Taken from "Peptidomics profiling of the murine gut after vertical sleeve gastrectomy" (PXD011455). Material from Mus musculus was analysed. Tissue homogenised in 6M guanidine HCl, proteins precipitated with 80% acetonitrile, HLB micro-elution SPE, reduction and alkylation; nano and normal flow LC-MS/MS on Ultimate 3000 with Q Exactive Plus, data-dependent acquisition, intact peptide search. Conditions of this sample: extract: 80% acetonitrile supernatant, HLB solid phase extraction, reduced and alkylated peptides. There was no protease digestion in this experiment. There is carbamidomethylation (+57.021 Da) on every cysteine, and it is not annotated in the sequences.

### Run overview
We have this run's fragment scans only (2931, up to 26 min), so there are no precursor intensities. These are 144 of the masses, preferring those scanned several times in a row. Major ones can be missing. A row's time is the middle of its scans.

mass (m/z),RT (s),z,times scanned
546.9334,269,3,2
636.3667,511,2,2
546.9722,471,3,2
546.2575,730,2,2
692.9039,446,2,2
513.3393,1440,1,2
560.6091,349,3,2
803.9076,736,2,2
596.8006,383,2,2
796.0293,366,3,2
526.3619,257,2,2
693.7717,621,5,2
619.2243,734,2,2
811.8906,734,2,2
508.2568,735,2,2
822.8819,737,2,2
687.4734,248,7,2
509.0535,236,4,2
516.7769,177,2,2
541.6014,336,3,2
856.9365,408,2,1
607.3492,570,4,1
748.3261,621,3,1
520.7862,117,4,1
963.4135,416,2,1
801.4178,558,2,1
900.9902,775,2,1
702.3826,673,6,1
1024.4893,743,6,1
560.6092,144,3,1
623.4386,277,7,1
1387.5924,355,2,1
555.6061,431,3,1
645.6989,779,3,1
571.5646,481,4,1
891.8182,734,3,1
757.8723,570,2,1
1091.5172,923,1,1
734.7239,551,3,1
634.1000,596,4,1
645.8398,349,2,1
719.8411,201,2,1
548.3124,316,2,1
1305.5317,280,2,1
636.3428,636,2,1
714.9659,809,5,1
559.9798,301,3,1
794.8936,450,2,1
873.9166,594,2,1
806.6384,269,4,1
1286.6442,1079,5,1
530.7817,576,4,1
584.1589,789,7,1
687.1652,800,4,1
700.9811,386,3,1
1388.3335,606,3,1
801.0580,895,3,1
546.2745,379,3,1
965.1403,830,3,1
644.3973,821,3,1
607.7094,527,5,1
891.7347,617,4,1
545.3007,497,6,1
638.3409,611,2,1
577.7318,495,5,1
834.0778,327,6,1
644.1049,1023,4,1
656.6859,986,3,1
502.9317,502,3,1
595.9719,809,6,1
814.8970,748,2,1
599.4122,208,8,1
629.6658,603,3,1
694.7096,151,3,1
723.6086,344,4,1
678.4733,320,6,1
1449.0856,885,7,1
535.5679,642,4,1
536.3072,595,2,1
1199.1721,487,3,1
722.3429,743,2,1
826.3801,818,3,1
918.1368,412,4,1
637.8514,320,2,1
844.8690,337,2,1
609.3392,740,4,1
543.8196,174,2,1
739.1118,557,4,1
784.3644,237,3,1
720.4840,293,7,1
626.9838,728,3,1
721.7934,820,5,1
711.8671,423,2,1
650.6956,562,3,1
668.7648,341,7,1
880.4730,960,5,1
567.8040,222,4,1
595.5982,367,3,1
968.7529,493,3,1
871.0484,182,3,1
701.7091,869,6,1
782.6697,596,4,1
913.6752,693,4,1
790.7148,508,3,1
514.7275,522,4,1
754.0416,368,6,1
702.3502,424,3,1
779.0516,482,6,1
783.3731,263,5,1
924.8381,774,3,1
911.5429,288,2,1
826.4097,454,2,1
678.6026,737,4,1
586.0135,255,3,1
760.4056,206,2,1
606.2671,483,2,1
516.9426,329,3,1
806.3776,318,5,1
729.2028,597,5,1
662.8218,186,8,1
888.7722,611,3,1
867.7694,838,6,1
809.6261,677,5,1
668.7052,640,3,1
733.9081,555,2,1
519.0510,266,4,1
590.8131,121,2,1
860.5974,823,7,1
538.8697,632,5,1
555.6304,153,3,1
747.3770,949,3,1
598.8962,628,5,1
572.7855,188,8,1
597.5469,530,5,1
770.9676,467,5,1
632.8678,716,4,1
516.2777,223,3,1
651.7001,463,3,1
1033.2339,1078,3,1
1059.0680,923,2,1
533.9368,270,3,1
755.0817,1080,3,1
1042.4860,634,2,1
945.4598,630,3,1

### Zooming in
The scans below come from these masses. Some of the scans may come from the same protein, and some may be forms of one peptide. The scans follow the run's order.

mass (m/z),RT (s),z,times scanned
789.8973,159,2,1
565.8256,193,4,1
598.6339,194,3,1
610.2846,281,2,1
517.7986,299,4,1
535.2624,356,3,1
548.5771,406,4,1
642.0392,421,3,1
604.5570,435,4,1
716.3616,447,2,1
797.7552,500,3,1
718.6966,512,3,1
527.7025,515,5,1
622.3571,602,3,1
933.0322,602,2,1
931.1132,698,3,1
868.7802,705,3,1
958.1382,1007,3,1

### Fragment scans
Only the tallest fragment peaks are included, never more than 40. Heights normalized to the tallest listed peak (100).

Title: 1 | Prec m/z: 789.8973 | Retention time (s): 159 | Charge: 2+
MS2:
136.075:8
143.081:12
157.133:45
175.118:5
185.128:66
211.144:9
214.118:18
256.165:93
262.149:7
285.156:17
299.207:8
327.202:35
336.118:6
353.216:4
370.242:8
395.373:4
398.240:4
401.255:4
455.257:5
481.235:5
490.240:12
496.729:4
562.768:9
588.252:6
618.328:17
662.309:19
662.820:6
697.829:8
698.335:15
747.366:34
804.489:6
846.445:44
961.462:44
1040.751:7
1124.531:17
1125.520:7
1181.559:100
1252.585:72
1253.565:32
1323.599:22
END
Identified fragments:
- y10+, 1181.559
- b3+, 256.165
- y11+, 1252.585
- b2+, 185.128
- a2+, 157.133
- y7+, 846.445
- b10+, 961.462
- b4+, 327.202
- y6+, 747.366
- y12++, 662.309
- internal AAA, 214.118
- b7+, 618.328
- y9+, 1124.531
- internal AA, 143.081
- y4+, 490.240
- y9++, 562.768
- imm(Y), 136.075
- a5+, 370.242
- y13++, 697.829
- a4+, 299.207
- y2+, 262.149
- internal GYD, 336.118
- b6+, 455.257
- y1+, 175.118
- y8++, 481.235
- b5+, 398.240
Putative peptide: ALAAAGYDVEKNNSR (confident, 99%)

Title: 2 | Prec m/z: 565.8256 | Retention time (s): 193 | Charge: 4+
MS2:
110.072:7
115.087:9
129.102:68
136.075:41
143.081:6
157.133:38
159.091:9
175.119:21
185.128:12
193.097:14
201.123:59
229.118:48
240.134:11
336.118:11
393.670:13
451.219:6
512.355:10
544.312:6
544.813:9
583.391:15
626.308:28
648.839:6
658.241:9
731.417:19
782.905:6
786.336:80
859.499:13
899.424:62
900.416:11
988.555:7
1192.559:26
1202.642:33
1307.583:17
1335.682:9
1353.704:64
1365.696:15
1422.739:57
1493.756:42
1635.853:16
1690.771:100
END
Identified fragments:
- y1-H2O+, 129.102
- y12+, 1422.739
- y13+, 1493.756
- imm(Y), 136.075
- a2+, 157.133
- y10+, 1202.642
- y6+, 731.417
- y15+, 1635.853
- y11+, 1365.696
- y7+, 859.499
- b2+, 185.128
- internal GYD, 336.118
- b5+, 512.355
- y8+, 988.555
- y14++, 782.905
- y9++, 544.312
Putative peptide: ALKKALAAAGYDVEKNNSRIK (confident, 99%)

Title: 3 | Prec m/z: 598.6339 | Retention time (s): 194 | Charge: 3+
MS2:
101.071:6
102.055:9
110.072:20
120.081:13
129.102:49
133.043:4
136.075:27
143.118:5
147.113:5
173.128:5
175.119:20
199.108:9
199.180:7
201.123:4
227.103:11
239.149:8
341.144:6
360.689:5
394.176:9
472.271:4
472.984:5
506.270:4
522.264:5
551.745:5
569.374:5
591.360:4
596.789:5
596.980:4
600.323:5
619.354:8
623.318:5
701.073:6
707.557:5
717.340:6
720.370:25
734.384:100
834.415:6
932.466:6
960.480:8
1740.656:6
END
Identified fragments:
- b6+, 734.384
- y1-H2O+, 129.102
- imm(Y), 136.075
- y6+, 720.370
- b2-NH3++, 120.081
- internal PE, 227.103
- imm(E), 102.055
- y3+, 394.176
- internal PT, 199.108
- b2-NH3+, 239.149
- b5+, 619.354
- b8+, 960.480
- internal PEN, 341.144
- y7+, 834.415
- y1+, 147.113
- y4+, 522.264
- internal SL-CO, 173.128
- y6++, 360.689
- y5+, 623.318
- internal SL, 201.123
- imm(C(cam)), 133.043
- a5+, 591.360
- b4+, 506.270
Putative peptide: VRYSLDPENPTKSCK (confident, 99%)

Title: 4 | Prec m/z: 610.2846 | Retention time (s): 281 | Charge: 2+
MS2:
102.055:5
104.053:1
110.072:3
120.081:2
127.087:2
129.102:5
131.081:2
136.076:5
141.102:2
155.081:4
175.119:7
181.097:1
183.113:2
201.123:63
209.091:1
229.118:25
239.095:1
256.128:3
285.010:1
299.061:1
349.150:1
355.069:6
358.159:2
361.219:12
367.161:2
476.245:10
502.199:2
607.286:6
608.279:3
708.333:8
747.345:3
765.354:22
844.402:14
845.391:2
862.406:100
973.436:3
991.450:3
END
Identified fragments:
- y8+, 862.406
- a2+, 201.123
- b2+, 229.118
- y7+, 765.354
- y8-H2O+, 844.402
- y3+, 361.219
- y4+, 476.245
- y6+, 708.333
- y1+, 175.119
- y5+, 607.286
- imm(E), 102.055
- internal PG, 155.081
- y9+, 991.450
- internal PGT, 256.128
- y7-H2O+, 747.345
- y9-H2O+, 973.436
- b3+, 358.159
- internal PG-CO, 127.087
- internal PGTMD, 502.199
- imm(M), 104.053
Putative peptide: DLEPGTMDSVR (confident, 99%)

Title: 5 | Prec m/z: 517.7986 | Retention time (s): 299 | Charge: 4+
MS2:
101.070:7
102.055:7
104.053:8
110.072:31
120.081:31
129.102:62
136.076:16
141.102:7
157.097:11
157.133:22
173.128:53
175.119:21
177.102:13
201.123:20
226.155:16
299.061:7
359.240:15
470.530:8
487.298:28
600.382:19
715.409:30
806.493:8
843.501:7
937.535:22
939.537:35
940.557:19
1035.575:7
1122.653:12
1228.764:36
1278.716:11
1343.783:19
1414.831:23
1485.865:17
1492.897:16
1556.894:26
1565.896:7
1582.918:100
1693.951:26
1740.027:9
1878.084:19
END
Identified fragments:
- y15+, 1582.918
- a2+, 173.128
- y11+, 1228.764
- y16-H2O+, 1693.951
- y13+, 1414.831
- y1+, 175.119
- b2+, 201.123
- y12+, 1343.783
- y14+, 1485.865
- imm(M), 104.053
- y15-NH3+, 1565.896
- imm(E), 102.055
Putative peptide: TVGVEPAADGKGVVVVMKRR (fairly confident, 90%)

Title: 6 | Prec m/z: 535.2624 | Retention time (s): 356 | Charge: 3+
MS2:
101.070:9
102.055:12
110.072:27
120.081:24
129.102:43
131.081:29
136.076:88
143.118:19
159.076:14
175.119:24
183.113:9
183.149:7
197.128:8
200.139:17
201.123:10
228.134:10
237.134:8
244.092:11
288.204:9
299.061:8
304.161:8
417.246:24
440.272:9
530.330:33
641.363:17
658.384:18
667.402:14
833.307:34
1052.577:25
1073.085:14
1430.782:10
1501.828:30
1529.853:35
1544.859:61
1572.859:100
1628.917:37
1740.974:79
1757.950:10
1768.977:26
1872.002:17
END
Identified fragments:
- imm(Y), 136.076
- b8+, 833.307
- y4+, 530.330
- a2+, 131.081
- imm(H), 110.072
- y3+, 417.246
- y5+, 658.384
- y5-NH3+, 641.363
- b2+, 159.076
- imm(E), 102.055
- imm(Q), 101.070
- y2+, 288.204
Putative peptide: GTYHGDSDLQLERI (fairly confident, 90%)

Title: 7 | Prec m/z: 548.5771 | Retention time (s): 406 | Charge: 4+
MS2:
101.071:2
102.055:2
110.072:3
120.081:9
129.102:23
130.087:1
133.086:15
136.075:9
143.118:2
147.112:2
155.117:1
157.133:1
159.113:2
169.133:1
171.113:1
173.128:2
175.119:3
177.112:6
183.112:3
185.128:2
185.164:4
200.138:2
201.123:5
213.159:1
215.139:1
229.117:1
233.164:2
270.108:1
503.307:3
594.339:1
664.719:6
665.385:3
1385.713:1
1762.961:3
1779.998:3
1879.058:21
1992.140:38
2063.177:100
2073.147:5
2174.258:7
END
Identified fragments:
- y19+, 2063.177
- y18+, 1992.140
- y17+, 1879.058
- y18+++, 664.719
- internal VT, 201.123
- internal IV-CO, 185.164
- y16-NH3+, 1762.961
- b2-NH3+, 183.112
- y1+, 175.119
- y16+, 1779.998
- internal VT-CO, 173.128
- imm(E), 102.055
- b2+, 200.138
- imm(Q), 101.071
- internal AI, 185.128
- internal AI-CO, 157.133
- internal VE, 229.117
- internal IV, 213.159
Putative peptide: KAIVERAAQLAIRVTNPNAR (fairly confident, 90%)

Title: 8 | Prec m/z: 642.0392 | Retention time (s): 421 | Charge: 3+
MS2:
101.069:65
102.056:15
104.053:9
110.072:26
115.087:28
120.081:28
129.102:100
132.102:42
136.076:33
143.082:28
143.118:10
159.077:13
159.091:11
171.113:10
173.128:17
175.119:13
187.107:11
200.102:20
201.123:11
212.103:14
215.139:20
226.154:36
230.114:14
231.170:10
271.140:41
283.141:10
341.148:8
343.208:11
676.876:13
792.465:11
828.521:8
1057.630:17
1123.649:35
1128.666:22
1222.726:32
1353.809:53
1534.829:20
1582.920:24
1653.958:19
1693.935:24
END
Identified fragments:
- y14+, 1353.809
- y1+, 132.102
- b3+, 271.140
- b2+, 143.082
- a2+, 115.087
- b19+, 1693.935
- y17+, 1582.920
- y12+, 1128.666
- y18+, 1653.958
- y11+, 1057.630
- internal ASA-H2O, 212.103
- internal ASA, 230.114
- y2+, 231.170
- y8+, 828.521
Putative peptide: AAQASAAPKAGTATGRIVAVI (fairly confident, 90%)

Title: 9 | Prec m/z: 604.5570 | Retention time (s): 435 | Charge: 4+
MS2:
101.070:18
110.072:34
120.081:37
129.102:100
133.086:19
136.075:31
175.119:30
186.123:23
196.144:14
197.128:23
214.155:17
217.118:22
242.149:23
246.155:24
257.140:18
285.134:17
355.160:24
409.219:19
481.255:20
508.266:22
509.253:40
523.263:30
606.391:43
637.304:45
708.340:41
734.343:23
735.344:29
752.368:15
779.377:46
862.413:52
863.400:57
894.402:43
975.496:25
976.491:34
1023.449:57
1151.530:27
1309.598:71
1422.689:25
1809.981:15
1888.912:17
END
Identified fragments:
- y12+, 1309.598
- b7-NH3+, 863.400
- y9+, 1023.449
- b7-H2O+, 862.413
- y7+, 779.377
- y5+, 637.304
- y8+, 894.402
- y6+, 708.340
- b4-NH3+, 509.253
- imm(F), 120.081
- imm(H), 110.072
- b8-NH3+, 976.491
- imm(Y), 136.075
- y4+, 523.263
- y1+, 175.119
- b6-NH3+, 735.344
- y10+, 1151.530
- b8-H2O+, 975.496
- y13+, 1422.689
- internal PEQ, 355.160
- y2+, 246.155
- b2+, 242.149
- internal GK, 186.123
- b4-H2O+, 508.266
- y3+, 409.219
- internal FH-CO, 257.140
- a1+, 101.070
- a2+, 214.155
- internal FH, 285.134
- b6+, 752.368
Putative peptide: QLFHPEQLITGKEDAANNYAR (confident, 99%)

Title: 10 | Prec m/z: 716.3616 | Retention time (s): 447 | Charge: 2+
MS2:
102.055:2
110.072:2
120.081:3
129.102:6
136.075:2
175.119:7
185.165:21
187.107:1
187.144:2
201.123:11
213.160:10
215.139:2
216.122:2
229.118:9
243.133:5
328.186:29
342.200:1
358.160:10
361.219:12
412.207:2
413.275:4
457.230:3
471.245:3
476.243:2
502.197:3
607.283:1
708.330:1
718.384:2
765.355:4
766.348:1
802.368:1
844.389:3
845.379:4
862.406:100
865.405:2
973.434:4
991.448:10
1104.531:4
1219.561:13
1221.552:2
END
Compared with scan 4, the neutral mass is about 212.15 Da heavier. Shared peaks include scan 4's y1+, y3+, y4+, y5+, y6+, y7+, y8+ and y9+.
Identified fragments:
- y8+, 862.406
- b3+, 328.186
- a2+, 185.165
- y11+, 1219.561
- y3+, 361.219
- internal DL-CO, 201.123
- b2+, 213.160
- y9+, 991.448
- internal DLE, 358.160
- internal DL, 229.118
- y1+, 175.119
- internal LE, 243.133
- y7+, 765.355
- y8-NH3+, 845.379
- y9-H2O+, 973.434
- y10+, 1104.531
- internal VDLE, 457.230
- y8-H2O+, 844.389
- internal PGTMD, 502.197
- internal LE-CO, 215.139
- y4+, 476.243
- imm(E), 102.055
- internal SV, 187.107
- y5+, 607.283
- y6+, 708.330
Putative peptide: LVDLEPGTMDSVR (confident, 99%)

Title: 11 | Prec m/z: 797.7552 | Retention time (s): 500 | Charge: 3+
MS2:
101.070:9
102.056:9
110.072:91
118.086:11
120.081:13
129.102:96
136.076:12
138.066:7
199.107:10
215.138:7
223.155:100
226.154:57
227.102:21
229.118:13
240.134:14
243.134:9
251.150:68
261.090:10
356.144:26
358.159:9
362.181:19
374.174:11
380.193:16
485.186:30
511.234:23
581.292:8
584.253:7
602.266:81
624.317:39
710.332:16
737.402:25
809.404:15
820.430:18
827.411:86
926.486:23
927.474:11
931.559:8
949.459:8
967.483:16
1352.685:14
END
Identified fragments:
- a2+, 223.155
- imm(H), 110.072
- y7+, 827.411
- y5+, 602.266
- b2+, 251.150
- internal PK, 226.154
- b5+, 624.317
- internal PEEE, 485.186
- internal PEE, 356.144
- b6+, 737.402
- b4+, 511.234
- y8+, 926.486
- internal PE, 227.102
- b3-H2O+, 362.181
- b7-H2O+, 820.430
- internal PKPEEE, 710.332
- b8+, 967.483
- b3+, 380.193
- y7-H2O+, 809.404
- b11+, 1352.685
- y2-H2O+, 229.118
- internal IEM, 374.174
- y1+, 118.086
- internal PE-CO, 199.107
- internal EM, 261.090
- imm(E), 102.056
- imm(Q), 101.070
- internal IE, 243.134
- y3-H2O+, 358.159
- internal PKPEE, 581.292
- y5-H2O+, 584.253
- internal LT, 215.138
Putative peptide: HIEMILTEKEQIVPKPEEEV (confident, 99%)

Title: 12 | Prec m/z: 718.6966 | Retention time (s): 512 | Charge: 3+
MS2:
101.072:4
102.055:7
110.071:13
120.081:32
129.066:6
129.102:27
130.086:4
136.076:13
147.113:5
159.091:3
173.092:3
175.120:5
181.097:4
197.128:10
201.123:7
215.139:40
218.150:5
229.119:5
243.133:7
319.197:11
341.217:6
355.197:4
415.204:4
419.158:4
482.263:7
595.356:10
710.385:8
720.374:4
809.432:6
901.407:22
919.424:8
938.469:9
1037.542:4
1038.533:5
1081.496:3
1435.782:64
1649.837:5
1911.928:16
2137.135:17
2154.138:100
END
Identified fragments:
- a2+, 215.139
- imm(F), 120.081
- y1-H2O+, 129.102
- b8-H2O+, 901.407
- y17+, 1911.928
- imm(Y), 136.076
- y3+, 319.197
- y5+, 595.356
- y8+, 938.469
- y6+, 710.385
- b8+, 919.424
- a1+, 102.055
- y4+, 482.263
- y2-NH3+, 201.123
- b2+, 243.133
- y7+, 809.432
- y2+, 218.150
- y1+, 147.113
- internal VE, 229.119
- y15+, 1649.837
- y1-NH3+, 130.086
- internal SRGN, 415.204
- y9+, 1037.542
- internal TA, 173.092
Putative peptide: EIFDSRGNPTVEVDLYTAK (confident, 99%)

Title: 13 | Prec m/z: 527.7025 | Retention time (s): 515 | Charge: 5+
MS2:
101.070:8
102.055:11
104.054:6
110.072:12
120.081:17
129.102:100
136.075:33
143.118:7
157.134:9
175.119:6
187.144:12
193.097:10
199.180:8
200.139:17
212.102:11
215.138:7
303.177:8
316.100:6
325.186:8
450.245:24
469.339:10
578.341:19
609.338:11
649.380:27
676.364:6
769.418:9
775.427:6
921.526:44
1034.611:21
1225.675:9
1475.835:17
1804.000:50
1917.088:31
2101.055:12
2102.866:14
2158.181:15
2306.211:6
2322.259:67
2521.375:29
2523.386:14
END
Identified fragments:
- y20+, 2322.259
- y16+, 1804.000
- y9+, 921.526
- imm(Y), 136.075
- y17+, 1917.088
- y22+, 2521.375
- y6+, 649.380
- y4+, 450.245
- y10+, 1034.611
- y5+, 578.341
- imm(F), 120.081
- internal AK, 200.139
- imm(E), 102.055
- a2+, 157.134
- y21++, 1225.675
- imm(Q), 101.070
- y3+, 303.177
- y1+, 175.119
Putative peptide: LAKYNQILRIEEELGSKAKFAGR (confident, 99%)

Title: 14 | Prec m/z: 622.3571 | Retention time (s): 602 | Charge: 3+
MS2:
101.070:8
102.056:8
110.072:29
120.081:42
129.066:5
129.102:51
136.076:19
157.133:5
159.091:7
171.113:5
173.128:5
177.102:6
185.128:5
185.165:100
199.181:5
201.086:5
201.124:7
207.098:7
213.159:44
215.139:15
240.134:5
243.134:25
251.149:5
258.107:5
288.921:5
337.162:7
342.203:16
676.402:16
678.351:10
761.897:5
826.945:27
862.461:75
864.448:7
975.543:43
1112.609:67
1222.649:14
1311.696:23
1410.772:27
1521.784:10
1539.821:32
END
Identified fragments:
- a2+, 185.165
- y8+, 862.461
- y10+, 1112.609
- b2+, 213.159
- y9+, 975.543
- y14+, 1539.821
- imm(H), 110.072
- y15++, 826.945
- y13+, 1410.772
- internal LE, 243.134
- y12+, 1311.696
- y6+, 676.402
- internal VLE, 342.203
- y2-H2O+, 215.139
- y11-H2O+, 1222.649
- y14-H2O+, 1521.784
- imm(E), 102.056
- imm(Q), 101.070
- internal TV, 201.124
- internal AQH, 337.162
- internal HL, 251.149
- y14-NH3++, 761.897
- internal VA, 171.113
- internal TV-CO, 173.128
Putative peptide: LVLEVAQHLGESTVRTI (confident, 99%)

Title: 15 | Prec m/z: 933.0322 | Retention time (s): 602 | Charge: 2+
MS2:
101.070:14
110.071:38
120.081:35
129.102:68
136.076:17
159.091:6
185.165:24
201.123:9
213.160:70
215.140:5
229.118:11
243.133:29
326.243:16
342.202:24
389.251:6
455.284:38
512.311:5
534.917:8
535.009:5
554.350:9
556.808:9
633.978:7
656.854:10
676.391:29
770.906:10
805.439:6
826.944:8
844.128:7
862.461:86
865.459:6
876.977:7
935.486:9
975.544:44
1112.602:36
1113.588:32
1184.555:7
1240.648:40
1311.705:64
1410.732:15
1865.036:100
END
The same neutral mass as scan 14, in a different charge state and at about the same time. Shared peaks include that scan's b2+, y6+, y8+, y9+, y10+, y12+ and y15++.
Identified fragments:
- prec+, 1865.036
- y8+, 862.461
- b2+, 213.160
- y12+, 1311.705
- y9+, 975.544
- y11+, 1240.648
- b4+, 455.284
- imm(H), 110.071
- y10+, 1112.602
- internal LE, 243.133
- y6+, 676.391
- a2+, 185.165
- internal VLE, 342.202
- b3+, 326.243
- imm(Q), 101.070
- internal EV, 229.118
- y10++, 556.808
- b5+, 554.350
- internal TV, 201.123
- y15++, 826.944
- y7+, 805.439
- y3+, 389.251
- y2-H2O+, 215.140
Putative peptide: LVLEVAQHLGESTVRTI (confident, 99%)

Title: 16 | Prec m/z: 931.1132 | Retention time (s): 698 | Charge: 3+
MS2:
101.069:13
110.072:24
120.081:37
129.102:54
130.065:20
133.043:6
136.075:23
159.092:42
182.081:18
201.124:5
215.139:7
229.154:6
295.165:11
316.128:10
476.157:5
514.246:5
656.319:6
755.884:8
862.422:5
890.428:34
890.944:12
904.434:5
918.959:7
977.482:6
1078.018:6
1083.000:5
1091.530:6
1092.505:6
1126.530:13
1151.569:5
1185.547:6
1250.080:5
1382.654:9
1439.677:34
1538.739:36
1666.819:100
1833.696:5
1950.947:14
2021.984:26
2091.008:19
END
Identified fragments:
- b15+, 1666.819
- imm(W), 159.092
- b14+, 1538.739
- b7+, 890.428
- b13+, 1439.677
- b19+, 2021.984
- imm(H), 110.072
- imm(Y), 136.075
- y1+, 182.081
- b18+, 1950.947
- b9+, 1126.530
- imm(Q), 101.069
- y2+, 295.165
- internal WE, 316.128
- b12+, 1382.654
- b17++, 918.959
- b11++, 656.319
- b20++, 1091.530
- imm(C(cam)), 133.043
- b20-NH3++, 1083.000
- b8++, 514.246
- a7+, 862.422
- internal IS, 201.124
- internal CWE, 476.157
Putative peptide: MRECISIHVGQAGVQIGNACWELY (confident, 99%)

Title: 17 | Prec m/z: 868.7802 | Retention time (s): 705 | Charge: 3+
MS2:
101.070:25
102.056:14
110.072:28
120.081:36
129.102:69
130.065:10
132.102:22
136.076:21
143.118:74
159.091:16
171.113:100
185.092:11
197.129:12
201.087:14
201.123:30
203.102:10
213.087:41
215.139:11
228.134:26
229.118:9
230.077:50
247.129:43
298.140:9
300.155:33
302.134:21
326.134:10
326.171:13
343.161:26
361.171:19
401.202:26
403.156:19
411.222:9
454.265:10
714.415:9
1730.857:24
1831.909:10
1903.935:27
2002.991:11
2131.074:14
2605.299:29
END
Identified fragments:
- b2+, 171.113
- a2+, 143.118
- internal ND, 230.077
- y2+, 247.129
- internal PD, 213.087
- imm(F), 120.081
- b3+, 300.155
- b17+, 1903.935
- b4+, 401.202
- y3-H2O+, 343.161
- internal VQ, 228.134
- imm(Q), 101.070
- y1+, 132.102
- internal AET, 302.134
- y3+, 361.171
- imm(W), 159.091
- internal AE, 201.087
- imm(E), 102.056
- b19+, 2131.074
- internal PDI, 326.171
- b18+, 2002.991
- internal PD-CO, 185.092
- internal PDIK, 454.265
- y2-H2O+, 229.118
- internal PDIKLF, 714.415
Putative peptide: VAETPDIKLFGKWSTDDVQINDI (fairly confident, 90%)

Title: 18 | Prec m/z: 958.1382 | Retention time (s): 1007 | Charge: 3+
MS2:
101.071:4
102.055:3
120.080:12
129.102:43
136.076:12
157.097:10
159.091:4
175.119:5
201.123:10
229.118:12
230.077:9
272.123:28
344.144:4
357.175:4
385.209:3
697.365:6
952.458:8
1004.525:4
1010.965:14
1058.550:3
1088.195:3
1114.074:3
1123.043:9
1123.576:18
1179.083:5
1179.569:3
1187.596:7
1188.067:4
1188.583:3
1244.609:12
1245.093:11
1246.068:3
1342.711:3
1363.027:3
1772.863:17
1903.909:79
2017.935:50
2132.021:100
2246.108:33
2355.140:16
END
Identified fragments:
- y17+, 2132.021
- y15+, 1903.909
- a2+, 129.102
- b3+, 272.123
- y14+, 1772.863
- y19-H2O+, 2355.140
- imm(Y), 136.076
- y20++, 1244.609
- internal DL, 229.118
- internal DL-CO, 201.123
- b2+, 157.097
- y15++, 952.458
- y11++, 697.365
- y1+, 175.119
- internal DLD, 344.144
- imm(Q), 101.071
- internal LDQ, 357.175
- y8-NH3+, 1004.525
- b4+, 385.209
- imm(E), 102.055
Putative peptide: GVDLDQLLDMSYEQLMQLYSARQR (fairly confident, 90%)

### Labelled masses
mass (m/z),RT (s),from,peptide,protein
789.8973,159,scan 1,ALAAAGYDVEKNNSR,H1-4 (or a close relative)
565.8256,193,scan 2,ALKKALAAAGYDVEKNNSRIK,H1-4 (or a close relative)
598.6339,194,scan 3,VRYSLDPENPTKSCK,Rpl17
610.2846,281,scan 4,DLEPGTMDSVR,Tubb4b (or a close relative)
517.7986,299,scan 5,TVGVEPAADGKGVVVVMKRR,Rpl28
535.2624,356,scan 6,GTYHGDSDLQLERI,Tubb4b (or a close relative)
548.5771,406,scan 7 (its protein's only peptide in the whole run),KAIVERAAQLAIRVTNPNAR,Rpl32 (rests on one peptide)
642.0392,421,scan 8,AAQASAAPKAGTATGRIVAVI,Atp5f1b
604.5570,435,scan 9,QLFHPEQLITGKEDAANNYAR,Tuba1b (or a close relative)
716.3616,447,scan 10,LVDLEPGTMDSVR,Tubb4b (or a close relative)
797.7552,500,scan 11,HIEMILTEKEQIVPKPEEEV,Rpl17
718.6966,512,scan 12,EIFDSRGNPTVEVDLYTAK,Eno1
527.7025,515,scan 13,LAKYNQILRIEEELGSKAKFAGR,Eno1
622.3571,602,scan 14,LVLEVAQHLGESTVRTI,Atp5f1b
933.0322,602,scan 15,LVLEVAQHLGESTVRTI,Atp5f1b
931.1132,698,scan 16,MRECISIHVGQAGVQIGNACWELY,Tuba1b (or a close relative)
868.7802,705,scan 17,VAETPDIKLFGKWSTDDVQINDI,Rps5
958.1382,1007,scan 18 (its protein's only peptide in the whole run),GVDLDQLLDMSYEQLMQLYSARQR,Rps15 (rests on one peptide)

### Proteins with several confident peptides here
- Scans 1 and 2: 2 peptides of Histone H1.4 (H1-4, P43274). These scans cover residues 61-81 of its 219 residues. Each could also come from a close relative.
- Scans 3 and 11: 2 peptides of Large ribosomal subunit protein uL22 (Rpl17, Q9CPR4). These scans cover residues 2-16 and 145-164 of its 184 residues.
- Scans 4, 6 and 10: 3 peptides of Tubulin beta-4B chain (Tubb4b, P68372). These scans cover residues 34-47 and 65-77 of its 445 residues. Each could also come from a close relative.
- Scans 8, 14 and 15: 2 peptides of ATP synthase F(1) complex catalytic subunit beta, mitochondrial (Atp5f1b, P56480). These scans cover residues 47-67 and 95-111 of its 529 residues.
- Scans 9 and 16: 2 peptides of Tubulin alpha-1B chain (Tuba1b, P05213). These scans cover residues 1-24 and 85-105 of its 451 residues. Each could also come from a close relative.
- Scans 12 and 13: 2 peptides of Alpha-enolase (Eno1, P17182). These scans cover residues 10-28 and 404-426 of its 434 residues.